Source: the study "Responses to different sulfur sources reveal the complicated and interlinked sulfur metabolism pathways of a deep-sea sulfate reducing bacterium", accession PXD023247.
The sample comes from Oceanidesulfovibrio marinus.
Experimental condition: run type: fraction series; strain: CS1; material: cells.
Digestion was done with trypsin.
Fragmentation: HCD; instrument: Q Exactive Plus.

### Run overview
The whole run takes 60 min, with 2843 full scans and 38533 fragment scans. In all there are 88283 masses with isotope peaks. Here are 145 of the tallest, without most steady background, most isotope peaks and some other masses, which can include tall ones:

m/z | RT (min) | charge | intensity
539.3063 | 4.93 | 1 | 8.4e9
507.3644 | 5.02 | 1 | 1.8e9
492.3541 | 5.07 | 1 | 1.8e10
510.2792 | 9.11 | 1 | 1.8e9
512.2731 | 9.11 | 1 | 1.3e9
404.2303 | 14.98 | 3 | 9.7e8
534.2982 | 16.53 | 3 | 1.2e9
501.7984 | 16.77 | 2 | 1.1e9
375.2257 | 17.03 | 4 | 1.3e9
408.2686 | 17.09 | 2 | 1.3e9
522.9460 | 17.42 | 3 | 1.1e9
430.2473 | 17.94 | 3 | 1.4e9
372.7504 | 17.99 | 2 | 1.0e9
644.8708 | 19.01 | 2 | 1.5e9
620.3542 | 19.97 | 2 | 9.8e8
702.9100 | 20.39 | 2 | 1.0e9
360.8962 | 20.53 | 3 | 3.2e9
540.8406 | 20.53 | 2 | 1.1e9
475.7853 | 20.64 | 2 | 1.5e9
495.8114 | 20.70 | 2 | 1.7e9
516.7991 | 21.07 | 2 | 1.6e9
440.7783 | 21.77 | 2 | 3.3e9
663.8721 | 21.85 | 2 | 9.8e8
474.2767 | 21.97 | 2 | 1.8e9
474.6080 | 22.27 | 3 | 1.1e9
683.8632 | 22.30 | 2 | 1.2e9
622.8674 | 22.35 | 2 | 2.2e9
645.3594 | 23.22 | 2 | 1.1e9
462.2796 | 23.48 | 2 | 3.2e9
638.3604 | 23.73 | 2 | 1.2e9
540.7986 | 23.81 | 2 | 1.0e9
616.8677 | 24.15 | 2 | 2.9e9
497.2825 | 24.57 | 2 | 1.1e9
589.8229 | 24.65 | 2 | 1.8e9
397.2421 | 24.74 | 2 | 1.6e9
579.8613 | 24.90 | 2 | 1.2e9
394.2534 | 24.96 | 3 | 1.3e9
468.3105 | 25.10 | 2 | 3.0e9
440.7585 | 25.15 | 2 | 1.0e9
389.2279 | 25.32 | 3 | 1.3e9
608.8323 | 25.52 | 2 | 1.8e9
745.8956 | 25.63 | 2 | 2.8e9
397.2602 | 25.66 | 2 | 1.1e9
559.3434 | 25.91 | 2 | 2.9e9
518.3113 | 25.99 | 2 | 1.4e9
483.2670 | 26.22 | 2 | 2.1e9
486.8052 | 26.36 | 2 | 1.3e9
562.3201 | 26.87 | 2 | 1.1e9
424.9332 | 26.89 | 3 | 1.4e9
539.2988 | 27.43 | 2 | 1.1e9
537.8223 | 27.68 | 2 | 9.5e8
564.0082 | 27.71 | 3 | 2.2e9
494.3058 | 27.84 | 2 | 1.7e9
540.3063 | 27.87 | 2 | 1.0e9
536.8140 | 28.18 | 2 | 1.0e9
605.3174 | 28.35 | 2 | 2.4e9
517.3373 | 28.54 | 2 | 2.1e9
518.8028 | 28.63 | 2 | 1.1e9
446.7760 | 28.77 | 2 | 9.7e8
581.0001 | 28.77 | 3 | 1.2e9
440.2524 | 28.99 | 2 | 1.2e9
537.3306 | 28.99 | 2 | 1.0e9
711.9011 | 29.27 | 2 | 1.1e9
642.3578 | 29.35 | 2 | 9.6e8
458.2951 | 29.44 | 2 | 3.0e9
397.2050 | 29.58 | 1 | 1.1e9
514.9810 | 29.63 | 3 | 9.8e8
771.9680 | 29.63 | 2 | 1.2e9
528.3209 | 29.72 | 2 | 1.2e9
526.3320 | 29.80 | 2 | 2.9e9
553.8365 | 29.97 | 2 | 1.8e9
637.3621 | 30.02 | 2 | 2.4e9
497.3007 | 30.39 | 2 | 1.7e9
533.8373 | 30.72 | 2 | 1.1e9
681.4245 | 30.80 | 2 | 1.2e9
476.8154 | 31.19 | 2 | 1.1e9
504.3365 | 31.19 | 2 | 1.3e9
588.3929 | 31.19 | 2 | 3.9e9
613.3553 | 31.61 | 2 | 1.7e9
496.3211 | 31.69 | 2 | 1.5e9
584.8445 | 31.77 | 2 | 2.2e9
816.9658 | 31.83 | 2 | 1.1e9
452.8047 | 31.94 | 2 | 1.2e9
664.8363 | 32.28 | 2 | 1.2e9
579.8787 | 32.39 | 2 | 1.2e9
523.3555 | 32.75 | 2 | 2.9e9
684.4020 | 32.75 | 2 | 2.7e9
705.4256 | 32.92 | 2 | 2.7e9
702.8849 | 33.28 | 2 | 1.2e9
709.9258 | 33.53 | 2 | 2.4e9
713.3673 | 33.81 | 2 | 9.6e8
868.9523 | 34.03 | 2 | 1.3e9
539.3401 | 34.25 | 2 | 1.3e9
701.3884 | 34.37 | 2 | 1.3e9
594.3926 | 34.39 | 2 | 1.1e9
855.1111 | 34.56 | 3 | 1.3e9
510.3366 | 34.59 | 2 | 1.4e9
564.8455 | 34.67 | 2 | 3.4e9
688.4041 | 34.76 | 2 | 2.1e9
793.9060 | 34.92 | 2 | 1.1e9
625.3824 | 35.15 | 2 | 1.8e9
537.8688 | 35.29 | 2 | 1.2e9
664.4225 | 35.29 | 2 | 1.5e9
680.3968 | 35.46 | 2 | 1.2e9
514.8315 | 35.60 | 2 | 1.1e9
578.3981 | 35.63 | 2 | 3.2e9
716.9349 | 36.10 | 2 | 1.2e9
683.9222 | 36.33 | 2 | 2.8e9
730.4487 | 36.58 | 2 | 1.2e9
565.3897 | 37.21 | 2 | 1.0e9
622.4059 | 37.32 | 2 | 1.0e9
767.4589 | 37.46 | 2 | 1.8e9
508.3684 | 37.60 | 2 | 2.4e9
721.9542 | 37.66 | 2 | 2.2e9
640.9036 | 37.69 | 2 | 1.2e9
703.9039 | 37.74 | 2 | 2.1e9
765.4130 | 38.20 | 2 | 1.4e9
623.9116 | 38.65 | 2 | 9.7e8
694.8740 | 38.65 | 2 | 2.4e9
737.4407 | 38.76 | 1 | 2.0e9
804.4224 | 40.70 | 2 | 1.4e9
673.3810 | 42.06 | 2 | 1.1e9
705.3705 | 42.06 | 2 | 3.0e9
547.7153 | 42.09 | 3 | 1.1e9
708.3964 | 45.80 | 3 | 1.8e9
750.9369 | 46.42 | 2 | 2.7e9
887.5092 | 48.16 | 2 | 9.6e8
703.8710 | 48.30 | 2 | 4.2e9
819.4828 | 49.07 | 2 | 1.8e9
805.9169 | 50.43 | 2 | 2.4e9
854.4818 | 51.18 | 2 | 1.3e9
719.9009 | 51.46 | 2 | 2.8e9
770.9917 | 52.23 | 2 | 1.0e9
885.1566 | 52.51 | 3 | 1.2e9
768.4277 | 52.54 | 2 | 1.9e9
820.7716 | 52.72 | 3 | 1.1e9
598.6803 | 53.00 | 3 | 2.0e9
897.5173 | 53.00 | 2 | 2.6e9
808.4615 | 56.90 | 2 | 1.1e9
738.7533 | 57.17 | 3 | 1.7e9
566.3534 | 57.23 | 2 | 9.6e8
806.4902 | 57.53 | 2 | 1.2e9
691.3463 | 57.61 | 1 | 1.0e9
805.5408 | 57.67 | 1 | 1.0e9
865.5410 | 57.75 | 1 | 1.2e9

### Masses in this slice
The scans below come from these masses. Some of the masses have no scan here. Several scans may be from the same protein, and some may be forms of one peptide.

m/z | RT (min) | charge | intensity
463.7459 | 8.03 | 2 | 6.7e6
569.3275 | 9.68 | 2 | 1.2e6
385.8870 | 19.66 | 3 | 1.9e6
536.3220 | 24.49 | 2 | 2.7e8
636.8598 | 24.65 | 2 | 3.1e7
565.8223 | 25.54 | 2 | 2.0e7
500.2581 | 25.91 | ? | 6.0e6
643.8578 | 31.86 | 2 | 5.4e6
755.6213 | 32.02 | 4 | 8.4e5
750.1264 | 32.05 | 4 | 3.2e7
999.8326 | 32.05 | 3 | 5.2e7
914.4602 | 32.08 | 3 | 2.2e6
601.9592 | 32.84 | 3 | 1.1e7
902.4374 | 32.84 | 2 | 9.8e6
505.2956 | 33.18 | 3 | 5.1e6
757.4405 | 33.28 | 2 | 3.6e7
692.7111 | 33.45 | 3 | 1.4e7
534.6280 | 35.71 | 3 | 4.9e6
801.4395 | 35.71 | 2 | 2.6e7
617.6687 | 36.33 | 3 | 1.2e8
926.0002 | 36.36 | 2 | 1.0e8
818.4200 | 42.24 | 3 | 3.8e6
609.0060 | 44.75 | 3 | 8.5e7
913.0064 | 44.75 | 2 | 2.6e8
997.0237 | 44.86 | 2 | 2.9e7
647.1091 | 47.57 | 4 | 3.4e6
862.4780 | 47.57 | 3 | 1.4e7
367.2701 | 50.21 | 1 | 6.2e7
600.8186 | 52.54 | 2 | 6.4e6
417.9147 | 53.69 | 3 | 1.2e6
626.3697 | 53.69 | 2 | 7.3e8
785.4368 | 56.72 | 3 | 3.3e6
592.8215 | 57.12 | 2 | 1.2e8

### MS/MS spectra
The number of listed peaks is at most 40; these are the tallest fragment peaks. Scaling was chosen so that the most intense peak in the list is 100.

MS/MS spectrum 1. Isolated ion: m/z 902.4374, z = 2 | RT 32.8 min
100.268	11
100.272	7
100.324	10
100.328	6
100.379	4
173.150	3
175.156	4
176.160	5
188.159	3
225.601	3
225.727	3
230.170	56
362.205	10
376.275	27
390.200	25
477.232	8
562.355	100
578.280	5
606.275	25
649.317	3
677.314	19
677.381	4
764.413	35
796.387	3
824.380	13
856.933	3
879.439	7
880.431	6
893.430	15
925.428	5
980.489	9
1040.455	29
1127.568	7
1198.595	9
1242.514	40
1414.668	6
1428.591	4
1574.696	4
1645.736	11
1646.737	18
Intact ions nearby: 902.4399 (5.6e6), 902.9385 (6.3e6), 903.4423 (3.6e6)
Fragment assignments: {"376.275": "y1+ +K(tmt)", "562.355": "y2+ +W", "677.381": "y3+ +D", "764.413": "y4+ +S", "879.439": "y5+ +D", "980.489": "y6+ +T", "1198.595": "y8+ +AF", "1414.668": "y10+ +SE", "390.200": "b1+ +(tmt)-C(cam)", "477.232": "b2+ +S", "606.275": "b3+ +E", "677.314": "b4+ +A", "824.380": "b5+ +F", "925.428": "b6+ +T", "1040.455": "b7+ +D", "1242.514": "b9+ +SD", "1428.591": "b10+ +W", "362.205": "a1+", "578.280": "a3+", "649.317": "a4+", "796.387": "a5+", "893.430": "p-H2O++", "230.170": "tag ion"}
Hits:
* (tmt)-C(cam)SEAFTDSDWK(tmt) (confidence 99%)
Protein: Uncharacterized protein (E8L03_01090, A0ABX6NBP9)

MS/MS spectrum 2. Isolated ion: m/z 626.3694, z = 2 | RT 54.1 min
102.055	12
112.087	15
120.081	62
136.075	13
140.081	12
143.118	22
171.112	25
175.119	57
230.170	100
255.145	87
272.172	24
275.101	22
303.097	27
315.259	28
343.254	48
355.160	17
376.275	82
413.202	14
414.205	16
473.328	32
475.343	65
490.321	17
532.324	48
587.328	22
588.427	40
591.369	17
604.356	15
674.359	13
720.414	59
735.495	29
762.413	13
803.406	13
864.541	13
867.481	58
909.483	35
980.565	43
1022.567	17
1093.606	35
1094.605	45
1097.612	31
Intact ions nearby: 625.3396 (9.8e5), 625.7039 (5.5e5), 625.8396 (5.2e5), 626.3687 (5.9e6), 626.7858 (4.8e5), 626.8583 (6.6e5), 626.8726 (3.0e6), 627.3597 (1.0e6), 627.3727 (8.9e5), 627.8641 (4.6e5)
Fragment assignments: {"175.119": "y1+ +R", "272.172": "y2+ +P", "532.324": "y4+ +FL", "762.413": "y6+ +TE", "909.483": "y7+ +F", "343.254": "b1+ +(tmt)-L", "490.321": "b2+ +F", "591.369": "b3+ +T", "720.414": "b4+ +E", "867.481": "b5+ +F", "980.565": "b6+ +L", "255.145": "y2-NH3+", "315.259": "a1+", "102.055": "Imm-E", "112.087": "Imm-R-NH3", "120.081": "Imm-F", "230.170": "tag ion"}
Hits:
* (tmt)-LFTEFLPR (confidence 99%)
Protein: Cystathionine gamma-synthase family protein (E8L03_07280, A0ABX6NDU8)

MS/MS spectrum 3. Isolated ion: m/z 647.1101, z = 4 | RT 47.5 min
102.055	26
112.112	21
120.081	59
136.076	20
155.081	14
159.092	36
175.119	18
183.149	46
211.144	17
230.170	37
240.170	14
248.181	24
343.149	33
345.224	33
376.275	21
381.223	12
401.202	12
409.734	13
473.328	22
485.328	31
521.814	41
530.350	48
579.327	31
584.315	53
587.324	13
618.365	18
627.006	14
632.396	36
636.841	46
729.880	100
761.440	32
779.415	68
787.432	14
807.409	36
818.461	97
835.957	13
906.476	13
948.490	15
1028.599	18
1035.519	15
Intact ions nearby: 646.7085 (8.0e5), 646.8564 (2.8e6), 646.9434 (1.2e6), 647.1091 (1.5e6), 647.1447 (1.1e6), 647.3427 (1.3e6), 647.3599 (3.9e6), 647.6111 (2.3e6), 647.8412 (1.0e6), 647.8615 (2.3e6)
Fragment assignments: {"175.119": "y1+ +R", "584.315": "y6+", "521.814": "y8++ +TK(tmt)", "579.327": "y9++ +D", "636.841": "y10++ +D", "729.880": "y11++ +W", "779.415": "y12++ +V", "835.957": "y13++ +I", "485.328": "b3+ +(tmt)-VVG", "632.396": "b4+ +F", "761.440": "b5+ +E", "818.461": "b6+ +G", "1028.599": "b8+ +PI", "155.081": "internal GP", "183.149": "internal PI-CO", "211.144": "internal PI", "102.055": "Imm-E", "120.081": "Imm-F", "159.092": "Imm-W", "230.170": "tag ion"}
Hits:
* (tmt)-VVGFEGPIVWDDTK(tmt)PGGTPR (confidence 99%)
Protein: GDP-L-fucose synthase (fcl, A0ABX6NF16)

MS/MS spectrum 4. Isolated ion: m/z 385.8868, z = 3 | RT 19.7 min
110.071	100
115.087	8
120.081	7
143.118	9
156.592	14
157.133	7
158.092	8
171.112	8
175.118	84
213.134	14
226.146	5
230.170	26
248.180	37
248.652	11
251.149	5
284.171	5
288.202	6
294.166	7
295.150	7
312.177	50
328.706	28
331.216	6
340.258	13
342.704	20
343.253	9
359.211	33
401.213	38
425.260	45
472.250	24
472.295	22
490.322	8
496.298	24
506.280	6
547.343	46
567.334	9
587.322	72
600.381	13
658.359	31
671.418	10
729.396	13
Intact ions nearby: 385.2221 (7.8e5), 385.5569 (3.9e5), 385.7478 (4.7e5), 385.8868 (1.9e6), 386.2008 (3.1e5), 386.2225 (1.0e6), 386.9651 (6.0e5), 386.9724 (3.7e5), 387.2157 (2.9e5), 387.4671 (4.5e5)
Fragment assignments: {"175.118": "y1+ +R", "401.213": "y3+ +PE", "472.250": "y4+ +A", "343.253": "b1+ +(tmt)-I", "490.322": "b2+ +F", "547.343": "b3+ +G", "342.704": "b4++ +H", "158.092": "y1-NH3+", "110.071": "Imm-H", "120.081": "Imm-F", "230.170": "tag ion"}
Hits:
* (tmt)-IFGHAPER (confidence 99%)
Protein: Glycine betaine/L-proline ABC transporter ATP-binding protein (DQK91_00750, A0A6P1ZPP9)
Likely co-fragmented peptide: (tmt)-ELDAALHR, charge 3, m/z 385.22; its peaks: y2+ 312.177, y3+ 425.260, b2+ 472.295, y4+ 496.298, y5+ 567.334, b3+ 587.322, b4+ 658.359, b5+ 729.396

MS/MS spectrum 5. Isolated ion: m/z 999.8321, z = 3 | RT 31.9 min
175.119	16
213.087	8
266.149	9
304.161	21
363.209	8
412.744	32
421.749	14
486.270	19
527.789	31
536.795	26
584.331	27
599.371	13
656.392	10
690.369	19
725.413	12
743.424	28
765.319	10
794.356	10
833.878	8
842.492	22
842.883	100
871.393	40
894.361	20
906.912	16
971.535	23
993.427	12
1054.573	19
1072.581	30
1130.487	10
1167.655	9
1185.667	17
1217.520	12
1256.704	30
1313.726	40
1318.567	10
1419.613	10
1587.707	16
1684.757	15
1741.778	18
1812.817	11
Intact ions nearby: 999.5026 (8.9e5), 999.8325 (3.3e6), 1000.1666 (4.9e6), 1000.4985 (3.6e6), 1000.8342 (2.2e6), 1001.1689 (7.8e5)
Fragment assignments: {"175.119": "y1+ +R", "304.161": "y2+ +E", "765.319": "y6+", "894.361": "y7+ +E", "993.427": "y8+ +V", "1130.487": "y9+ +H", "1217.520": "y10+ +S", "1318.567": "y11+ +T", "1419.613": "y12+ +T", "1587.707": "y14+ +PA", "794.356": "y14++", "1684.757": "y15+ +P", "842.883": "y15++", "1741.778": "y16+ +G", "871.393": "y16++", "1812.817": "y17+ +A", "906.912": "y17++", "599.371": "b4+", "656.392": "b5+ +G", "743.424": "b6+ +S", "842.492": "b7+ +V", "971.535": "b8+ +E", "1072.581": "b9+ +T", "1185.667": "b10+ +I", "1256.704": "b11+ +A", "1313.726": "b12+ +G", "833.878": "y15-H2O++", "725.413": "b6-H2O+", "1054.573": "b9-H2O+", "1167.655": "b10-H2O+", "266.149": "internal PPA"}
Hits:
* (tmt)-AANLGSVETIAGPPATTSHVEC(cam)TAEER (confidence 99%)
Protein: Cystathionine gamma-synthase family protein (E8L03_07280, A0ABX6NDU8)

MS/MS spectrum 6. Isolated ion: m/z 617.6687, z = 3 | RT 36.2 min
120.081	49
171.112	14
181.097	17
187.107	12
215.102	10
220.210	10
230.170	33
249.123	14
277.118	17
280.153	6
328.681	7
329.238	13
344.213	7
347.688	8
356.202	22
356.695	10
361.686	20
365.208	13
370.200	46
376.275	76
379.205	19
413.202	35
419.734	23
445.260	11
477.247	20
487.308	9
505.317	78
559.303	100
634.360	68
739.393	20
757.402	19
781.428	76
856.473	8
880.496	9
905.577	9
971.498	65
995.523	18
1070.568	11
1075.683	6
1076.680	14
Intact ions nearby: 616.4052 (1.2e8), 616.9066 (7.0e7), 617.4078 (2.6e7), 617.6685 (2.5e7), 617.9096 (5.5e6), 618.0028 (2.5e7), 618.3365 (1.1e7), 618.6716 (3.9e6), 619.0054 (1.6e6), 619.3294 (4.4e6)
Fragment assignments: {"376.275": "y1+ +K(tmt)", "505.317": "y2+ +E", "634.360": "y3+ +E", "781.428": "y4+ +F", "880.496": "y5+ +V", "995.523": "y6+ +D", "344.213": "b1+ +(tmt)-N", "445.260": "b2+ +T", "559.303": "b3+ +N", "757.402": "b5+ +PT", "856.473": "b6+ +V", "971.498": "b7+ +D", "1070.568": "b8+ +V", "487.308": "y2-H2O+", "739.393": "b5-H2O+", "187.107": "internal VD-CO", "215.102": "internal VD", "249.123": "internal FE-CO", "277.118": "internal FE", "413.202": "internal PTVD", "120.081": "Imm-F", "230.170": "tag ion"}
Hits:
* (tmt)-NTNPTVDVFEEK(tmt) (confidence 99%)
Protein: Cystathionine gamma-synthase family protein (E8L03_07280, A0ABX6NDU8)

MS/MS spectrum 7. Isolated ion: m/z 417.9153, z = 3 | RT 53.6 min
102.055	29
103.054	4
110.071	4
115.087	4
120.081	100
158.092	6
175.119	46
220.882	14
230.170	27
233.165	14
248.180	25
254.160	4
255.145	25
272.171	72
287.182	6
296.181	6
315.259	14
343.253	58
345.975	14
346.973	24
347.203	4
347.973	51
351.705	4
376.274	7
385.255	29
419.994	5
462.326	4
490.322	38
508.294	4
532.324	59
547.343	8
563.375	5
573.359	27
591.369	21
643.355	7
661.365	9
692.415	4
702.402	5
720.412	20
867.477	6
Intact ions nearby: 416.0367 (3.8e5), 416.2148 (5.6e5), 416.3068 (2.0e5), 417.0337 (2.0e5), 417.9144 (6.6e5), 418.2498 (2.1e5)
Same neutral mass as scan 2, in a different charge state and at about the same time. Recurring here: that scan's b1+, b2+, b3+, b4+, b5+, y1+, y2+ and y4+.
Fragment assignments: {"175.119": "y1+ +R", "272.171": "y2+ +P", "385.255": "y3+ +L", "532.324": "y4+ +F", "661.365": "y5+ +E", "343.253": "b1+ +(tmt)-L", "490.322": "b2+ +F", "591.369": "b3+ +T", "720.412": "b4+ +E", "867.477": "b5+ +F", "158.092": "y1-NH3+", "254.160": "y2-H2O+", "255.145": "y2-NH3+", "643.355": "y5-H2O+", "573.359": "b3-H2O+", "702.402": "b4-H2O+", "315.259": "a1+", "462.326": "a2+", "563.375": "a3+", "692.415": "a4+", "102.055": "Imm-E", "120.081": "Imm-F", "230.170": "tag ion"}
Hits:
* (tmt)-LFTEFLPR (confidence 99%)
Protein: Cystathionine gamma-synthase family protein (E8L03_07280, A0ABX6NDU8)

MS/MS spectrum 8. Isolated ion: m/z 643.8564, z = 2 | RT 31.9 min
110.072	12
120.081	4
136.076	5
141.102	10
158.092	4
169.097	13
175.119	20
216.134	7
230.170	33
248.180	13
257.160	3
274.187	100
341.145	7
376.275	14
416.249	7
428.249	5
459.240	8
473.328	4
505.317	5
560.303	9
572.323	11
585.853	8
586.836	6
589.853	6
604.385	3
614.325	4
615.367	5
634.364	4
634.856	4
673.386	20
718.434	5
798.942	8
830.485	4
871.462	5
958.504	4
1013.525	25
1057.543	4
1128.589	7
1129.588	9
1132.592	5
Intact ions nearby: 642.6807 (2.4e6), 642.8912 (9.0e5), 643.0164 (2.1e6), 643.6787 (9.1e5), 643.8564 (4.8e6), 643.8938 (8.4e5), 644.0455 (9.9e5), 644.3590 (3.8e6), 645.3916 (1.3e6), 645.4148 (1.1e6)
Fragment assignments: {"175.119": "y1+ +R", "274.187": "y2+ +V", "614.325": "y5+ +PQD", "871.462": "y8+ +GSI", "416.249": "b1+ +(tmt)-W", "560.303": "b3+ +GS", "673.386": "b4+ +I", "1013.525": "b7+ +PQD", "158.092": "y1-NH3+", "257.160": "y2-NH3+", "634.856": "p-H2O++", "341.145": "internal PQD", "230.170": "tag ion"}
Hits:
* (tmt)-WGSIPQDVR (confidence 99%)
Protein: GDP-L-fucose synthase (fcl, A0ABX6NF16)

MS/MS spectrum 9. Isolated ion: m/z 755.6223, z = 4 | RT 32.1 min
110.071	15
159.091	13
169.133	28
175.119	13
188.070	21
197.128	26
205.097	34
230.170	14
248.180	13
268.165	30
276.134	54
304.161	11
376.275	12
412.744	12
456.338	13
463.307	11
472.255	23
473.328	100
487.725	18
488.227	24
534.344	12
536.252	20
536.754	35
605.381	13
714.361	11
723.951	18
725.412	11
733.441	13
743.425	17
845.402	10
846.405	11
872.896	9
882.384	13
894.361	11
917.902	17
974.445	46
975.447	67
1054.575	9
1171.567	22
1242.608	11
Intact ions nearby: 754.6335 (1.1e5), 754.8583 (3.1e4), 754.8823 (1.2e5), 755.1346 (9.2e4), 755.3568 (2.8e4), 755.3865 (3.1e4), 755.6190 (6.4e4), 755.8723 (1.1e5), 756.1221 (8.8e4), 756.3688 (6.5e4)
Fragment assignments: {"175.119": "y1+ +R", "304.161": "y2+ +E", "882.384": "y16++", "917.902": "y17++ +A", "974.445": "y18++ +I", "845.402": "y24+++", "743.425": "b6+", "725.412": "b6-H2O+", "1054.575": "b9-H2O+", "110.071": "Imm-H", "230.170": "tag ion"}
Hits:
* (tmt)-AANLGSVETIAGPPATTSHVEC(cam)TAEER + a sodium ion in place of a proton (+21.982 Da) (site open) (confidence 40%)
Protein: Cystathionine gamma-synthase family protein (E8L03_07280, A0ABX6NDU8), if the peptide is right

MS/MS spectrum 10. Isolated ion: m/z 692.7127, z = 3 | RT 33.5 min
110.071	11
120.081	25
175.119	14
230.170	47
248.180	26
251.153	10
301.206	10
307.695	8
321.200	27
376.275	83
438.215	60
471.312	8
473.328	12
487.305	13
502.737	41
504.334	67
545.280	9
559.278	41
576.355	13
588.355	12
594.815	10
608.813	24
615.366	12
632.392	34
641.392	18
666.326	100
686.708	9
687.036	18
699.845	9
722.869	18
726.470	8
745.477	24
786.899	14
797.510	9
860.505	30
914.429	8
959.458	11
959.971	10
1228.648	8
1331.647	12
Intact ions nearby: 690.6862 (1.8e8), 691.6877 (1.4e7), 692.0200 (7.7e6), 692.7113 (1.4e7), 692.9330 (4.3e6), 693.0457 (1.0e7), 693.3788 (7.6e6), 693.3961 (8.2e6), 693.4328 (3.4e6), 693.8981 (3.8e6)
Fragment assignments: {"376.275": "y1+ +K(tmt)", "504.334": "y2+ +Q", "632.392": "y3+ +Q", "745.477": "y4+ +L", "860.505": "y5+ +D", "251.153": "b2++ +(tmt)-RD", "438.215": "b5++ +MQD", "502.737": "b6++ +E", "559.278": "b7++ +L", "608.813": "b8++ +V", "1331.647": "b9+ +D", "666.326": "b9++", "722.869": "b10++ +L", "786.899": "b11++ +Q", "487.305": "y2-NH3+", "615.366": "y3-NH3+", "686.708": "p-H2O+++", "687.036": "p-NH3+++", "230.170": "tag ion"}
Hits:
* (tmt)-RDMQDELVDLQQK(tmt) (confidence 99%)
Protein: Glycine betaine/L-proline ABC transporter ATP-binding protein (DQK91_00750, A0A6P1ZPP9)

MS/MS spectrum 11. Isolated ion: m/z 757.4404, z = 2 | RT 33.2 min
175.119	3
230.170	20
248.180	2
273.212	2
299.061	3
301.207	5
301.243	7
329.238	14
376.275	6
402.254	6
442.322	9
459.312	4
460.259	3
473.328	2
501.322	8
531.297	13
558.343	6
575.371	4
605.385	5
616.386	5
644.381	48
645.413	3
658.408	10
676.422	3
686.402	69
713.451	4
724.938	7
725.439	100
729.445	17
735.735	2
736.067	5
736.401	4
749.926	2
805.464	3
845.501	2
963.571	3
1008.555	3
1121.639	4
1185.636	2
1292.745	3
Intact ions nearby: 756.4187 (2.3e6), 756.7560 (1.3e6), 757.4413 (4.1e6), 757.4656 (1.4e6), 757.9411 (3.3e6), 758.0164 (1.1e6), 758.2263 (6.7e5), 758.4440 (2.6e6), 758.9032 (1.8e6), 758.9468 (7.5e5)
Fragment assignments: {"376.275": "y1+ +K(tmt)", "1185.636": "y8+", "329.238": "b1+ +(tmt)-V", "442.322": "b2+ +L", "605.385": "b3+ +Y", "676.422": "b4+ +A", "805.464": "b5+ +E", "459.312": "y2-CH4SO+", "645.413": "y4-CH4SO+", "1008.555": "y7-CH4SO+", "1121.639": "y8-CH4SO+", "658.408": "b4-H2O+", "301.243": "a1+", "725.439": "p-CH4SO++", "230.170": "tag ion"}
Hits:
* (tmt)-VLYAESVM(ox)K(tmt) (confidence 90%)
Protein: Glycine betaine/L-proline ABC transporter ATP-binding protein (DQK91_00750, A0A6P1ZPP9)

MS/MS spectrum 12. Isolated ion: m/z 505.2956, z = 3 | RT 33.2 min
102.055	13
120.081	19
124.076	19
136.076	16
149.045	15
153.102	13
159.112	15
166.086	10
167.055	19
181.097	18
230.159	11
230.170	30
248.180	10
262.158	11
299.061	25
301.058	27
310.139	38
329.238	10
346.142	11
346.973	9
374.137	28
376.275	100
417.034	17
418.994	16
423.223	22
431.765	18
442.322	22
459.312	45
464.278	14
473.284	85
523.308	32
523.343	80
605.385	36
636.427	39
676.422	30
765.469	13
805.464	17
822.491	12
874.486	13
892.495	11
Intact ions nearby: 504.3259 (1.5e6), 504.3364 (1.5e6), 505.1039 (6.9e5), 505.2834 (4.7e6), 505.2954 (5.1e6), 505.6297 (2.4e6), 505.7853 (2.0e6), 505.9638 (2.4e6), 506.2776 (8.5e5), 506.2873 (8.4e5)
The same neutral mass as scan 11, at another charge and at about the same time. Shared peaks include scan 11's b1+, b2+, b3+, b4+, b5+ and y1+.
Fragment assignments: {"376.275": "y1+ +K(tmt)", "523.308": "y2+ +M(ox)", "262.158": "y2++", "329.238": "b1+ +(tmt)-V", "442.322": "b2+ +L", "605.385": "b3+ +Y", "676.422": "b4+ +A", "805.464": "b5+ +E", "892.495": "b6+ +S", "459.312": "y2-CH4SO+", "230.159": "y2-CH4SO++", "874.486": "b6-H2O+", "102.055": "Imm-E", "136.076": "Imm-Y", "230.170": "tag ion"}
Hits:
* (tmt)-VLYAESVM(ox)K(tmt) (confidence 99%)
Protein: Glycine betaine/L-proline ABC transporter ATP-binding protein (DQK91_00750, A0A6P1ZPP9)

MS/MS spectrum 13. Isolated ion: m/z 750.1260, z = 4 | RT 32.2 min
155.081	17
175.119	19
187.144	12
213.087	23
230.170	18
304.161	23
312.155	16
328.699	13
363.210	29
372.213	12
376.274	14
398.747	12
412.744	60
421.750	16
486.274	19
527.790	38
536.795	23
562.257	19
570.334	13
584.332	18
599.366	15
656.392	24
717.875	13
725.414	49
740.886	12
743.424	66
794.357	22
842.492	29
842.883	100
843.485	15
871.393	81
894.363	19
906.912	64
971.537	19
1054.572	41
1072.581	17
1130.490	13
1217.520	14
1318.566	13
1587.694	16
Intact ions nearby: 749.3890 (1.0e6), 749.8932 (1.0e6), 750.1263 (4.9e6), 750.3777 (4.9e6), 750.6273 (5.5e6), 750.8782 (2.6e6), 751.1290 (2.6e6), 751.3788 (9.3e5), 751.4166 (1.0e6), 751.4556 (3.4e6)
Same neutral mass as scan 5, at another charge and at about the same time. Recurring here: that scan's y9+, y10+, y11+, y14+, y14++, y15++, y16++ and y17++.
Fragment assignments: {"175.119": "y1+ +R", "304.161": "y2+ +E", "894.363": "y7+", "1130.490": "y9+ +HV", "1217.520": "y10+ +S", "1318.566": "y11+ +T", "1587.694": "y14+ +PAT", "794.357": "y14++", "842.883": "y15++ +P", "562.257": "y15+++", "871.393": "y16++ +G", "906.912": "y17++ +A", "599.366": "b4+", "656.392": "b5+ +G", "743.424": "b6+ +S", "842.492": "b7+ +V", "971.537": "b8+ +E", "1072.581": "b9+ +T", "725.414": "b6-H2O+", "1054.572": "b9-H2O+", "155.081": "internal GP", "230.170": "tag ion"}
Hits:
* (tmt)-AANLGSVETIAGPPATTSHVEC(cam)TAEER (confidence 99%)
Protein: Cystathionine gamma-synthase family protein (E8L03_07280, A0ABX6NDU8)

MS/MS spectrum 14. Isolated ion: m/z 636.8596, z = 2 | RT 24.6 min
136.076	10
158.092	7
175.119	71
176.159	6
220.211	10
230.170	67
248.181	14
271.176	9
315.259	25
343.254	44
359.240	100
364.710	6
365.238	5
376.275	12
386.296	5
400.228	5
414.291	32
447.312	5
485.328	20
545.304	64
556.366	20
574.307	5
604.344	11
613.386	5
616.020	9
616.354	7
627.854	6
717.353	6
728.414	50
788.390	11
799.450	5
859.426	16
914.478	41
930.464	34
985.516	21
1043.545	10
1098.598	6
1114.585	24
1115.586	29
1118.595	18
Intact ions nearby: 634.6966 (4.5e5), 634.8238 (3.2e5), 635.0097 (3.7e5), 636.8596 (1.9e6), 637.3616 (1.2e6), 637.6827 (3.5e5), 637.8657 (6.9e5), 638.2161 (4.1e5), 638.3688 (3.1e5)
Fragment assignments: {"175.119": "y1+ +R", "359.240": "y3+ +AI", "545.304": "y5+ +AD", "717.353": "y7+ +GD", "788.390": "y8+ +A", "859.426": "y9+ +A", "930.464": "y10+ +A", "343.254": "b1+ +(tmt)-L", "414.291": "b2+ +A", "485.328": "b3+ +A", "556.366": "b4+ +A", "613.386": "b5+ +G", "728.414": "b6+ +D", "799.450": "b7+ +A", "914.478": "b8+ +D", "985.516": "b9+ +A", "1098.598": "b10+ +I", "158.092": "y1-NH3+", "271.176": "y2-NH3+", "315.259": "a1+", "386.296": "a2+", "627.854": "p-H2O++", "230.170": "tag ion"}
Hits:
* (tmt)-LAAAGDADAIR (confidence 99%)
Protein: GDP-L-fucose synthase (fcl, A0ABX6NF16)

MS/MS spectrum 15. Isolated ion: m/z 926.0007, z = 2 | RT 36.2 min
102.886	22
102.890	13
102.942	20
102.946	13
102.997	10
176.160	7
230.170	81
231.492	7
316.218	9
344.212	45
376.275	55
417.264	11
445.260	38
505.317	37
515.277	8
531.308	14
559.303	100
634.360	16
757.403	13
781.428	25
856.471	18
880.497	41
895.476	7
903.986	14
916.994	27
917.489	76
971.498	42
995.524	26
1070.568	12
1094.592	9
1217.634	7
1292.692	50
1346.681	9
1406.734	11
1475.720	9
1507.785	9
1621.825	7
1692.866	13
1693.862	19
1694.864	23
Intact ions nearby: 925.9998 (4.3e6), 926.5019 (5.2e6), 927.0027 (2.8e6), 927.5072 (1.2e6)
Same neutral mass as scan 6, at another charge and at about the same time. Shared peaks include scan 6's b7+, b8+, y1+, y2+, y3+, y4+, y5+ and y6+.
Fragment assignments: {"376.275": "y1+ +K(tmt)", "505.317": "y2+ +E", "634.360": "y3+ +E", "781.428": "y4+ +F", "880.497": "y5+ +V", "995.524": "y6+ +D", "1094.592": "y7+ +V", "1292.692": "y9+ +PT", "1406.734": "y10+ +N", "1507.785": "y11+ +T", "344.212": "b1+ +(tmt)-N", "445.260": "b2+ +T", "559.303": "b3+ +N", "757.403": "b5+ +PT", "856.471": "b6+ +V", "971.498": "b7+ +D", "1070.568": "b8+ +V", "1217.634": "b9+ +F", "1346.681": "b10+ +E", "1475.720": "b11+ +E", "316.218": "a1+", "417.264": "a2+", "531.308": "a3+", "916.994": "p-H2O++", "917.489": "p-NH3++", "230.170": "tag ion"}
Hits:
* (tmt)-NTNPTVDVFEEK(tmt) (confidence 99%)
Protein: Cystathionine gamma-synthase family protein (E8L03_07280, A0ABX6NDU8)

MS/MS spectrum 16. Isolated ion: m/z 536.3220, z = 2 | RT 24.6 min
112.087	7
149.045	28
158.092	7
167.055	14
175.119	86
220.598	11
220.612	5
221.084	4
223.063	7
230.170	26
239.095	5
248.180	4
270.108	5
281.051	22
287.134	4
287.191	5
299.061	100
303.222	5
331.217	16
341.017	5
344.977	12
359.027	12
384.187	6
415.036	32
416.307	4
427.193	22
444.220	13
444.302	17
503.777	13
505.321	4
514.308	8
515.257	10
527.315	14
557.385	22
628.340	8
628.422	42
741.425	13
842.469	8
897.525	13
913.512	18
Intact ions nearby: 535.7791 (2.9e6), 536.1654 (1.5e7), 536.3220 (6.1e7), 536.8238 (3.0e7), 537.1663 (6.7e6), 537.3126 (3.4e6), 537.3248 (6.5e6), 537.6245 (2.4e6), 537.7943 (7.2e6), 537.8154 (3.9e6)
Fragment assignments: {"175.119": "y1+ +R", "444.220": "y4+ +PGD", "515.257": "y5+ +A", "628.340": "y6+ +L", "741.425": "y7+ +L", "331.217": "b1+ +(tmt)-T", "444.302": "b2+ +L", "557.385": "b3+ +L", "628.422": "b4+ +A", "897.525": "b7+ +PGD", "158.092": "y1-NH3+", "427.193": "y4-NH3+", "303.222": "a1+", "416.307": "a2+", "527.315": "p-H2O++", "270.108": "internal PGD", "112.087": "Imm-R-NH3", "230.170": "tag ion"}
Hits:
* (tmt)-TLLAPGDR (confidence 99%)
Protein: Cystathionine gamma-synthase family protein (E8L03_07280, A0ABX6NDU8)

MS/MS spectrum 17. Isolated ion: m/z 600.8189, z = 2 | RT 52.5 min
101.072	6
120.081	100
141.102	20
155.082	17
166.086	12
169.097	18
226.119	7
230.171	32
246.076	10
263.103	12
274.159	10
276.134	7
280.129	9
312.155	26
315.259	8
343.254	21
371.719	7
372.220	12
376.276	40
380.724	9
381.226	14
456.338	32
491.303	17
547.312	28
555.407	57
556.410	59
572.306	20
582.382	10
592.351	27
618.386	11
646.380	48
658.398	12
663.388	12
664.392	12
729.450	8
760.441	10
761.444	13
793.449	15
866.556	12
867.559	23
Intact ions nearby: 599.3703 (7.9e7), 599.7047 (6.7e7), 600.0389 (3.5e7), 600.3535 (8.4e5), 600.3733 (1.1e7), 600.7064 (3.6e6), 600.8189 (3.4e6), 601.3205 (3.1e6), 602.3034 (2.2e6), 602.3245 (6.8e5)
Fragment assignments: {"166.086": "y1+ +F", "280.129": "y2+ +N", "343.254": "b1+ +(tmt)-L", "547.312": "b3+ +GM(ox)", "646.380": "b4+ +V", "793.449": "b5+ +F", "263.103": "y2-NH3+", "582.382": "b4-CH4SO+", "729.450": "b5-CH4SO+", "315.259": "a1+", "618.386": "a4+", "101.072": "Imm-Q", "120.081": "Imm-F", "230.171": "tag ion"}
Hits:
* (tmt)-LGM(ox)VFQNF (confidence 99%)
Protein: Glycine betaine/L-proline ABC transporter ATP-binding protein (DQK91_00750, A0A6P1ZPP9)

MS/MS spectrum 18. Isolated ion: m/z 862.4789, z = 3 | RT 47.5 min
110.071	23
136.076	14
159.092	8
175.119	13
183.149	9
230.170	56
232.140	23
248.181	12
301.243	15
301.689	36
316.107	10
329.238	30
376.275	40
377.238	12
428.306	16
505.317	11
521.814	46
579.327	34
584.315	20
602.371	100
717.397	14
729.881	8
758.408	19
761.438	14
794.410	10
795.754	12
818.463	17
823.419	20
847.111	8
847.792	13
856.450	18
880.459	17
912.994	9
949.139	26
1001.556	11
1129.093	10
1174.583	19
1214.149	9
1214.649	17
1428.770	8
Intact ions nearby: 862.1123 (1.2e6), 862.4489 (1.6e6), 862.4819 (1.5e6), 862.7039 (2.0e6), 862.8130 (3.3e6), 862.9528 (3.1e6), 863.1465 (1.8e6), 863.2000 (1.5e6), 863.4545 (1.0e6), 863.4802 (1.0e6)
Same neutral mass as scan 3, in a different charge state and at about the same time. Recurring here: that scan's b5+, b6+, y1+, y6+, y8++, y9++ and y11++.
Fragment assignments: {"175.119": "y1+ +R", "584.315": "y6+", "521.814": "y8++ +TK(tmt)", "579.327": "y9++ +D", "729.881": "y11++ +WD", "912.994": "y15++", "1129.093": "y19++", "329.238": "b1+ +(tmt)-V", "428.306": "b2+ +V", "761.438": "b5+ +GFE", "818.463": "b6+ +G", "1428.770": "b11+", "1001.556": "b14++ +DTK(tmt)", "301.243": "a1+", "159.092": "Imm-W", "230.170": "tag ion"}
Hits:
* (tmt)-VVGFEGPIVWDDTK(tmt)PGGTPR (confidence 90%)
Protein: GDP-L-fucose synthase (fcl, A0ABX6NF16)

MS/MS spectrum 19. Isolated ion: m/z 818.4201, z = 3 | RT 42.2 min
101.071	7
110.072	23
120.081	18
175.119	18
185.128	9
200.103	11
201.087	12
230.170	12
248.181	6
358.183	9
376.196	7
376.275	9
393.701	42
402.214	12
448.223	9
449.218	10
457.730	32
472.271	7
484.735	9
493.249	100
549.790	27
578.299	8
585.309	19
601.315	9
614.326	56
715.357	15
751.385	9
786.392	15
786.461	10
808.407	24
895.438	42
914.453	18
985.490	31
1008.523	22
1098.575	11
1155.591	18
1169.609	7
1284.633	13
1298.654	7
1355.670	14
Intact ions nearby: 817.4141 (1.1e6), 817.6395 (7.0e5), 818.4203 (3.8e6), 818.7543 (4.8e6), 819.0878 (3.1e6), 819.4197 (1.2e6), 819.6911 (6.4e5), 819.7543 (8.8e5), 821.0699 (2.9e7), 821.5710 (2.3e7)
Fragment assignments: {"175.119": "y1+ +R", "614.326": "y5+", "751.385": "y6+ +H", "376.196": "y6++", "808.407": "y7+ +G", "895.438": "y8+ +S", "448.223": "y8++", "1008.523": "y9+ +L", "1155.591": "y10+ +F", "578.299": "y10++", "1284.633": "y11+ +E", "1355.670": "y12+ +A", "472.271": "b2+ +(tmt)-QN", "601.315": "b3+ +E", "715.357": "b4+ +N", "786.392": "b5+ +A", "914.453": "b6+ +Q", "985.490": "b7+ +A", "1098.575": "b8+ +L", "1169.609": "b9+ +A", "1298.654": "b10+ +E", "185.128": "internal AL", "200.103": "internal AQ", "201.087": "internal AE", "101.071": "Imm-Q", "110.072": "Imm-H", "120.081": "Imm-F", "230.170": "tag ion"}
Hits:
* (tmt)-QNENAQALAEFLSGHPNVER (confidence 99%)
Protein: Cystathionine gamma-synthase family protein (E8L03_07280, A0ABX6NDU8)

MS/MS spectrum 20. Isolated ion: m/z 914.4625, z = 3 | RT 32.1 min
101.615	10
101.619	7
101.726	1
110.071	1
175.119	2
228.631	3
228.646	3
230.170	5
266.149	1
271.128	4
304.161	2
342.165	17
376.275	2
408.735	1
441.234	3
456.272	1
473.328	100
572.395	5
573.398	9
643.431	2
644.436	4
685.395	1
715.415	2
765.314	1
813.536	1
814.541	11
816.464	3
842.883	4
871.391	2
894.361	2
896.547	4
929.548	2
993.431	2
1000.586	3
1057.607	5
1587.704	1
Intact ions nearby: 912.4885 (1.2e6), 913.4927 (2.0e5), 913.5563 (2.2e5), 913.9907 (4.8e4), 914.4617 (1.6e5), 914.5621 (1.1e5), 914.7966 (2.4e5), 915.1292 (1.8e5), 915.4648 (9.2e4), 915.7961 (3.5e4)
Against scan 5, the neutral mass is about 256.11 Da lighter. The two peak together, so the shorter may have broken off the longer in the ion source. Shared peaks include scan 5's y1+, y2+, y6+, y7+, y8+, y14+, y15++ and y16++. Shifted by that mass: that scan's b8+ to 715.415 (b5+ here), b9+ to 816.464 (b6+ here), b10+ to 929.548 (b7+ here), b11+ to 1000.586 (b8+ here), b12+ to 1057.607 (b9+ here).
Fragment assignments: {"175.119": "y1+ +R", "304.161": "y2+ +E", "765.314": "y6+", "894.361": "y7+ +E", "993.431": "y8+ +V", "1587.704": "y14+", "842.883": "y15++ +P", "871.391": "y16++ +G", "715.415": "b5+", "816.464": "b6+ +T", "929.548": "b7+ +I", "1000.586": "b8+ +A", "1057.607": "b9+ +G", "110.071": "Imm-H", "230.170": "tag ion"}
Hits:
* (tmt)-LGSVETIAGPPATTSHVEC(cam)TAEER (confidence 90%)
Protein: Cystathionine gamma-synthase family protein (E8L03_07280, A0ABX6NDU8)

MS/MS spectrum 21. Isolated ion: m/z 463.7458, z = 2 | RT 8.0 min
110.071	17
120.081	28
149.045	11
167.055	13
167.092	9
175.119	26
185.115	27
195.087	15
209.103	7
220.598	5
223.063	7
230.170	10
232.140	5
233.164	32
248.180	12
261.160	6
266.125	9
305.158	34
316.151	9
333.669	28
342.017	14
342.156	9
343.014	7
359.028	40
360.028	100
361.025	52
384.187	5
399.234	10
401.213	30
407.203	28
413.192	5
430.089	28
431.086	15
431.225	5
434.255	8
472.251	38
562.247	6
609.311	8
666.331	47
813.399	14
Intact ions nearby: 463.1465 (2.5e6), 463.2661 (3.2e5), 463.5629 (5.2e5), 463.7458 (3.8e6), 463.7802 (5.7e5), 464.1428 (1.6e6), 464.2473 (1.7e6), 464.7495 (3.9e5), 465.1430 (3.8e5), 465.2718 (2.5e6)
Against scan 4, this peptide measures about 229.16 Da lighter. Shared peaks include scan 4's y1+, y3+ and y4+. Shifted by that mass: that scan's b2+ to 261.160.
Fragment assignments: {"175.119": "y1+ +R", "401.213": "y3+ +PE", "472.251": "y4+ +A", "609.311": "y5+ +H", "305.158": "y5++", "666.331": "y6+ +G", "333.669": "y6++", "813.399": "y7+ +F", "407.203": "y7++", "261.160": "b2+ +IF", "384.187": "y3-NH3+", "233.164": "a2+", "167.092": "internal GH-CO", "195.087": "internal GH", "209.103": "internal HA", "266.125": "internal GHA", "342.156": "internal FGH", "413.192": "internal FGHA", "110.071": "Imm-H", "120.081": "Imm-F"}
Hits:
* IFGHAPER (confidence 99%)
Protein: Glycine betaine/L-proline ABC transporter ATP-binding protein (DQK91_00750, A0A6P1ZPP9)

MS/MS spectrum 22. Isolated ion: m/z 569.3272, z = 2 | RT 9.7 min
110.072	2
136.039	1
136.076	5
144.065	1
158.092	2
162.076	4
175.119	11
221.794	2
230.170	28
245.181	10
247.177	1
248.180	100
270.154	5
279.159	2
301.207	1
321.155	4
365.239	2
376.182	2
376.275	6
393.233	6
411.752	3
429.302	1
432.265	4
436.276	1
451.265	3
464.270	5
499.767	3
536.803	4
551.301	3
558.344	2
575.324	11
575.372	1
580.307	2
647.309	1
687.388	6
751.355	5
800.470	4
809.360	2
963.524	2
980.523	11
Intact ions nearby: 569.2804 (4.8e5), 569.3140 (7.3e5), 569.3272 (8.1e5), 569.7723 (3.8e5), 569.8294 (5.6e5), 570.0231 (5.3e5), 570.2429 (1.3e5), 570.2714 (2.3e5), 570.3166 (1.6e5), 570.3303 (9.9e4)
Fragment assignments: -
Hits: unidentified

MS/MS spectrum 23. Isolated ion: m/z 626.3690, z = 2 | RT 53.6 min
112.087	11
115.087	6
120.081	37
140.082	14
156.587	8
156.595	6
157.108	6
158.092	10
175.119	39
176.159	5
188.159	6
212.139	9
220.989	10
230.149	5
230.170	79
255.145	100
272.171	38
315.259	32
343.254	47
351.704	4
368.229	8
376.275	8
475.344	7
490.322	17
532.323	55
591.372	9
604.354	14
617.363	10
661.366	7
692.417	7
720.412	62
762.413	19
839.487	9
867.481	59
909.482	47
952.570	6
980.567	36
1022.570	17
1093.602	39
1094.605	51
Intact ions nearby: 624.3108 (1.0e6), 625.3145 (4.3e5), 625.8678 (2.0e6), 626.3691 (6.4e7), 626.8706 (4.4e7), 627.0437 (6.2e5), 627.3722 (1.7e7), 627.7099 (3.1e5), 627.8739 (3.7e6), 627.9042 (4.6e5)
Same neutral mass as scan 7, in a different charge state and at about the same time. The peaks in common include that scan's b2+, b3+, b4+, b5+, y1+, y2+, y4+ and y5+.
Fragment assignments: {"175.119": "y1+ +R", "272.171": "y2+ +P", "532.323": "y4+ +FL", "661.366": "y5+ +E", "762.413": "y6+ +T", "909.482": "y7+ +F", "343.254": "b1+ +(tmt)-L", "490.322": "b2+ +F", "591.372": "b3+ +T", "720.412": "b4+ +E", "867.481": "b5+ +F", "980.567": "b6+ +L", "157.108": "y1-H2O+", "158.092": "y1-NH3+", "255.145": "y2-NH3+", "368.229": "y3-NH3+", "315.259": "a1+", "692.417": "a4+", "839.487": "a5+", "952.570": "a6+", "617.363": "p-H2O++", "112.087": "Imm-R-NH3", "120.081": "Imm-F", "230.170": "tag ion"}
Hits:
* (tmt)-LFTEFLPR (confidence 99%)
Protein: Cystathionine gamma-synthase family protein (E8L03_07280, A0ABX6NDU8)

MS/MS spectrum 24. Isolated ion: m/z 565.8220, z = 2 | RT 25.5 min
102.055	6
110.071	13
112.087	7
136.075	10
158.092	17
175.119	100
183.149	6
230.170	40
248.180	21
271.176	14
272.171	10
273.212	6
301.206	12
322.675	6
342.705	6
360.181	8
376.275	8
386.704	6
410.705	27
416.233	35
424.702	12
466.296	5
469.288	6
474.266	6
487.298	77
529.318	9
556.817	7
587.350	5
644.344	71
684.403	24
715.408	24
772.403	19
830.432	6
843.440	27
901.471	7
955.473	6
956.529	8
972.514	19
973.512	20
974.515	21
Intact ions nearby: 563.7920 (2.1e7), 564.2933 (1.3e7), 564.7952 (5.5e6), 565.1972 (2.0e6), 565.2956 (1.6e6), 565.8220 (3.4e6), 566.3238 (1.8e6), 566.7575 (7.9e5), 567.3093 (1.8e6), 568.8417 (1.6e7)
Fragment assignments: {"175.119": "y1+ +R", "487.298": "y4+ +QAL", "715.408": "y6+ +LD", "830.432": "y7+ +D", "301.206": "b1+ +(tmt)-A", "416.233": "b2+ +D", "529.318": "b3+ +L", "644.344": "b4+ +D", "772.403": "b5+ +Q", "843.440": "b6+ +A", "956.529": "b7+ +L", "158.092": "y1-NH3+", "271.176": "y2-NH3+", "469.288": "y4-H2O+", "273.212": "a1+", "556.817": "p-H2O++", "112.087": "Imm-R-NH3", "230.170": "tag ion"}
Hits:
* (tmt)-ADLDQALR (confidence 99%)
Protein: Cystathionine gamma-synthase family protein (E8L03_07280, A0ABX6NDU8)

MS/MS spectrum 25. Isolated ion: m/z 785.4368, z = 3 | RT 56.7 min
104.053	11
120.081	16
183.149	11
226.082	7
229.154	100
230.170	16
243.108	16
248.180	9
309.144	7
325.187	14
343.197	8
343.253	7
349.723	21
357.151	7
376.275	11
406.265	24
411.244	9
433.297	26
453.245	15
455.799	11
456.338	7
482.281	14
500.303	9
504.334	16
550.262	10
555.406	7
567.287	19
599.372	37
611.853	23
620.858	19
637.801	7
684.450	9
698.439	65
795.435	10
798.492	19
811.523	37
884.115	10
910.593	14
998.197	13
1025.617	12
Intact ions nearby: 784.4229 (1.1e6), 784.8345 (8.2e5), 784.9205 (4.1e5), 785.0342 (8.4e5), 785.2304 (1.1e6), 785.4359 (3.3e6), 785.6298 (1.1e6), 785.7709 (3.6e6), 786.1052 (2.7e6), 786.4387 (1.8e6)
Fragment assignments: {"229.154": "y2+ +PL", "343.197": "y3+ +N", "795.435": "y7+", "500.303": "b4+", "599.372": "b5+ +V", "698.439": "b6+ +V", "811.523": "b7+ +I", "910.593": "b8+ +V", "1025.617": "b9+ +D", "325.187": "y3-H2O+", "453.245": "y4-H2O+", "243.108": "internal NQ", "357.151": "internal NQN", "567.287": "internal PINQN", "120.081": "Imm-F", "230.170": "tag ion"}
Hits:
* (tmt)-AAGAVVIVDNTFATPINQNPL (confidence 90%)
Protein: Cystathionine gamma-synthase family protein (E8L03_07280, A0ABX6NDU8)

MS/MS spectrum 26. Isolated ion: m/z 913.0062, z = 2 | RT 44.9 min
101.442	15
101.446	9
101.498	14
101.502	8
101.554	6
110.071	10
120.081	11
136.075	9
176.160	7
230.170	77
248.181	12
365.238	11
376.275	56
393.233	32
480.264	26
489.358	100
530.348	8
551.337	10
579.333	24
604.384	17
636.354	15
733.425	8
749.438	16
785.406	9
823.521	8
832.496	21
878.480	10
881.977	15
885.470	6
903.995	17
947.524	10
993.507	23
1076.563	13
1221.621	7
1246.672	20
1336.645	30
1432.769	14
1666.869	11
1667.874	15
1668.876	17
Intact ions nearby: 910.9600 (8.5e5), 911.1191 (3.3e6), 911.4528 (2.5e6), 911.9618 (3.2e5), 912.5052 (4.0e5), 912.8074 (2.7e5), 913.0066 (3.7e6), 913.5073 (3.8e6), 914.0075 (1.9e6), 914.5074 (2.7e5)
Fragment assignments: {"376.275": "y1+ +K(tmt)", "489.358": "y2+ +L", "604.384": "y3+ +D", "733.425": "y4+ +E", "832.496": "y5+ +V", "947.524": "y6+ +D", "1076.563": "y7+ +E", "1246.672": "y9+ +GI", "1432.769": "y11+ +SV", "393.233": "b1+ +(tmt)-Y", "480.264": "b2+ +S", "579.333": "b3+ +V", "636.354": "b4+ +G", "749.438": "b5+ +I", "878.480": "b6+ +E", "993.507": "b7+ +D", "1221.621": "b9+ +VE", "1336.645": "b10+ +D", "365.238": "a1+", "551.337": "a3+", "903.995": "p-H2O++", "136.075": "Imm-Y", "230.170": "tag ion"}
Hits:
* (tmt)-YSVGIEDVEDLK(tmt) (confidence 99%)
Protein: Cystathionine gamma-synthase family protein (E8L03_07280, A0ABX6NDU8)

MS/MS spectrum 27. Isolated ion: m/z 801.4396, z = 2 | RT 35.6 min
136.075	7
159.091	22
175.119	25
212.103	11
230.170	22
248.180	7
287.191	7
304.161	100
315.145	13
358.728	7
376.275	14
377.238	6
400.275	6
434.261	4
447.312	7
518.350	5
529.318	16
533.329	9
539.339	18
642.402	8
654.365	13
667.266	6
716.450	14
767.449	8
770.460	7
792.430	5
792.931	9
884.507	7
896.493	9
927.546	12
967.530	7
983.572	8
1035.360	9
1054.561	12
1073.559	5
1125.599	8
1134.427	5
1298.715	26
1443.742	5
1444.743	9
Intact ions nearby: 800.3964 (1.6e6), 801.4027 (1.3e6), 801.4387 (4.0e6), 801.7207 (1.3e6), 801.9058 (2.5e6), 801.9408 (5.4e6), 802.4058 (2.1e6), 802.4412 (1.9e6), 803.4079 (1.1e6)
Fragment assignments: {"175.119": "y1+ +R", "304.161": "y2+ +E", "1073.559": "y9+", "287.191": "b1+ +(tmt)-G", "400.275": "b2+ +L", "529.318": "b3+ +E", "642.402": "b4+ +I", "770.460": "b5+ +Q", "884.507": "b6+ +N", "983.572": "b7+ +V", "1298.715": "b10+ +SLD", "792.430": "p-H2O++", "792.931": "p-NH3++", "230.170": "tag ion"}
Hits:
* (tmt)-GLEIQNVSLDER (confidence 99%)
Protein: Glycine betaine/L-proline ABC transporter ATP-binding protein (DQK91_00750, A0A6P1ZPP9)

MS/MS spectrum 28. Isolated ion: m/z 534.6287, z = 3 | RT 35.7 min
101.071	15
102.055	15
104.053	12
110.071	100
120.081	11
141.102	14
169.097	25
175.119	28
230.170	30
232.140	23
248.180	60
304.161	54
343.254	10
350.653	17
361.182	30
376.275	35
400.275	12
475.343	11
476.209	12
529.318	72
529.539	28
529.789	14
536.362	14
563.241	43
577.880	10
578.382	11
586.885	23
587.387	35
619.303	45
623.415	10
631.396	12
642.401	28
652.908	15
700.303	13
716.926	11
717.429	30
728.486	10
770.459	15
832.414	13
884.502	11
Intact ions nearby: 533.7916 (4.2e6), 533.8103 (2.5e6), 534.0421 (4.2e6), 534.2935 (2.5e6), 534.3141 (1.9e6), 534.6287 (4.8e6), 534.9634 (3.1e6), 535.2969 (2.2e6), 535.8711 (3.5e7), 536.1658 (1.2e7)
Same neutral mass as scan 27, at another charge and at about the same time. Shared peaks include that scan's b2+, b3+, b4+, b5+, b6+, y1+ and y2+.
Fragment assignments: {"175.119": "y1+ +R", "304.161": "y2+ +E", "619.303": "y5+ +SLD", "832.414": "y7+ +NV", "400.275": "b2+ +(tmt)-GL", "529.318": "b3+ +E", "642.401": "b4+ +I", "770.459": "b5+ +Q", "884.502": "b6+ +N", "101.071": "Imm-Q", "102.055": "Imm-E", "230.170": "tag ion"}
Hits:
* (tmt)-GLEIQNVSLDER (confidence 98%)
Protein: Glycine betaine/L-proline ABC transporter ATP-binding protein (DQK91_00750, A0A6P1ZPP9)

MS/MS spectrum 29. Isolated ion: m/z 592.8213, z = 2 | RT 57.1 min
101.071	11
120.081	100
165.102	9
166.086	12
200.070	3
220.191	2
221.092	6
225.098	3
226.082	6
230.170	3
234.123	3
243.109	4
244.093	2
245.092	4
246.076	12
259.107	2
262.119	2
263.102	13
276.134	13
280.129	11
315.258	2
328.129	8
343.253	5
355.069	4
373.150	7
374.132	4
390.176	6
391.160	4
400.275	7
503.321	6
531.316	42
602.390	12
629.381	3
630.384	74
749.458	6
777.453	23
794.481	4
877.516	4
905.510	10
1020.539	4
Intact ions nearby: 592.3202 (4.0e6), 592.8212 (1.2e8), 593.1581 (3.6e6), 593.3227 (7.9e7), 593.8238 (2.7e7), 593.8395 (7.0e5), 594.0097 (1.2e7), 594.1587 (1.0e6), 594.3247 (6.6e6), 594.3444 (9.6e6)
Compared with scan 17, the neutral mass is about 16.00 Da lighter. The peaks in common include that scan's b1+, y1+ and y2+. Shifted by that mass: that scan's b3+ to 531.316, b4+ to 630.384, b5+ to 777.453.
Fragment assignments: {"166.086": "y1+ +F", "280.129": "y2+ +N", "343.253": "b1+ +(tmt)-L", "400.275": "b2+ +G", "531.316": "b3+ +M", "630.384": "b4+ +V", "777.453": "b5+ +F", "905.510": "b6+ +Q", "262.119": "y2-H2O+", "263.102": "y2-NH3+", "390.176": "y3-H2O+", "391.160": "y3-NH3+", "315.258": "a1+", "503.321": "a3+", "602.390": "a4+", "749.458": "a5+", "877.516": "a6+", "243.109": "internal QN", "276.134": "internal FQ", "101.071": "Imm-Q", "120.081": "Imm-F", "230.170": "tag ion"}
Hits:
* (tmt)-LGMVFQNF (confidence 99%)
Protein: Glycine betaine/L-proline ABC transporter ATP-binding protein (DQK91_00750, A0A6P1ZPP9)

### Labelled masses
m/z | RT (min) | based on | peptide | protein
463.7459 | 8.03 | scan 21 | IFGHAPER | Glycine betaine/L-proline ABC transporter ATP-binding protein (A0A6P1ZPP9)
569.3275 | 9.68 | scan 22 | unknown | -
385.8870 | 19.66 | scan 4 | (tmt)-IFGHAPER | Glycine betaine/L-proline ABC transporter ATP-binding protein (A0A6P1ZPP9)
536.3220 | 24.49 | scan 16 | (tmt)-TLLAPGDR | Cystathionine gamma-synthase family protein (A0ABX6NDU8)
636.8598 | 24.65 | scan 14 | (tmt)-LAAAGDADAIR | fcl
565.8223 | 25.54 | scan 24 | (tmt)-ADLDQALR | Cystathionine gamma-synthase family protein (A0ABX6NDU8)
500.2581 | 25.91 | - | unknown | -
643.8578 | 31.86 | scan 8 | (tmt)-WGSIPQDVR | fcl
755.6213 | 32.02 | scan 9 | (tmt)-AANLGSVETIAGPPATTSHVEC(cam)TAEER, carrying a sodium ion in place of a proton (+21.982 Da) at an undetermined site (only a guess) | Cystathionine gamma-synthase family protein (A0ABX6NDU8), if the peptide is right
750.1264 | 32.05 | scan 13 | (tmt)-AANLGSVETIAGPPATTSHVEC(cam)TAEER | Cystathionine gamma-synthase family protein (A0ABX6NDU8)
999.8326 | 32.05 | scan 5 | (tmt)-AANLGSVETIAGPPATTSHVEC(cam)TAEER | Cystathionine gamma-synthase family protein (A0ABX6NDU8)
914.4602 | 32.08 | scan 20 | (tmt)-LGSVETIAGPPATTSHVEC(cam)TAEER | Cystathionine gamma-synthase family protein (A0ABX6NDU8)
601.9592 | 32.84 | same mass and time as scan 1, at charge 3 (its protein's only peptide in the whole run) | (tmt)-C(cam)SEAFTDSDWK(tmt) | Uncharacterized protein (A0ABX6NBP9) (rests on one peptide)
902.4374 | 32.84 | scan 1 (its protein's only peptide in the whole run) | (tmt)-C(cam)SEAFTDSDWK(tmt) | Uncharacterized protein (A0ABX6NBP9) (rests on one peptide)
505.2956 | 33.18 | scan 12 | (tmt)-VLYAESVM(ox)K(tmt) | Glycine betaine/L-proline ABC transporter ATP-binding protein (A0A6P1ZPP9)
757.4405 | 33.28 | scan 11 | (tmt)-VLYAESVM(ox)K(tmt) | Glycine betaine/L-proline ABC transporter ATP-binding protein (A0A6P1ZPP9)
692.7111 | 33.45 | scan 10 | (tmt)-RDMQDELVDLQQK(tmt) | Glycine betaine/L-proline ABC transporter ATP-binding protein (A0A6P1ZPP9)
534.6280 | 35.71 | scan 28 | (tmt)-GLEIQNVSLDER | Glycine betaine/L-proline ABC transporter ATP-binding protein (A0A6P1ZPP9)
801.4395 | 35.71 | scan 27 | (tmt)-GLEIQNVSLDER | Glycine betaine/L-proline ABC transporter ATP-binding protein (A0A6P1ZPP9)
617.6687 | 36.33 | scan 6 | (tmt)-NTNPTVDVFEEK(tmt) | Cystathionine gamma-synthase family protein (A0ABX6NDU8)
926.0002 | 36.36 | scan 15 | (tmt)-NTNPTVDVFEEK(tmt) | Cystathionine gamma-synthase family protein (A0ABX6NDU8)
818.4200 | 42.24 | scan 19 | (tmt)-QNENAQALAEFLSGHPNVER | Cystathionine gamma-synthase family protein (A0ABX6NDU8)
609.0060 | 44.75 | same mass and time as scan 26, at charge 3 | (tmt)-YSVGIEDVEDLK(tmt) | Cystathionine gamma-synthase family protein (A0ABX6NDU8)
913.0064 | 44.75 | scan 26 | (tmt)-YSVGIEDVEDLK(tmt) | Cystathionine gamma-synthase family protein (A0ABX6NDU8)
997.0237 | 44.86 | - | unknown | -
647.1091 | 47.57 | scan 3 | (tmt)-VVGFEGPIVWDDTK(tmt)PGGTPR | fcl
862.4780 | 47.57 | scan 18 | (tmt)-VVGFEGPIVWDDTK(tmt)PGGTPR | fcl
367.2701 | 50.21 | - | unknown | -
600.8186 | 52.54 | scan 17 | (tmt)-LGM(ox)VFQNF | Glycine betaine/L-proline ABC transporter ATP-binding protein (A0A6P1ZPP9)
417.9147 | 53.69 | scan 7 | (tmt)-LFTEFLPR | Cystathionine gamma-synthase family protein (A0ABX6NDU8)
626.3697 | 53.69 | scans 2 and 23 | (tmt)-LFTEFLPR | Cystathionine gamma-synthase family protein (A0ABX6NDU8)
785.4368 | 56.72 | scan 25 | (tmt)-AAGAVVIVDNTFATPINQNPL | Cystathionine gamma-synthase family protein (A0ABX6NDU8)
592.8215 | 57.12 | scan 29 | (tmt)-LGMVFQNF | Glycine betaine/L-proline ABC transporter ATP-binding protein (A0A6P1ZPP9)

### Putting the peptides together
- Scans 2, 5, 6, 7, 13, 15, 16, 19, 20, 23, 24, 25 and 26: 9 peptides of Cystathionine gamma-synthase family protein (E8L03_07280, A0ABX6NDU8). These scans cover residues 61-72, 98-105, 119-126, 177-197, 266-285, 336-362 and 374-393 of its 393 residues. Scan 9 may belong here too.
- Scans 3, 8, 14 and 18: 3 peptides of GDP-L-fucose synthase (fcl, A0ABX6NF16). These scans cover residues 194-204, 210-218 and 294-313 of its 350 residues.
- Scans 4, 10, 11, 12, 17, 21, 27, 28 and 29: 5 peptides of Glycine betaine/L-proline ABC transporter ATP-binding protein (DQK91_00750, A0A6P1ZPP9). These scans cover residues 12-19, 107-114, 129-140, 200-212 and 272-280 of its 411 residues.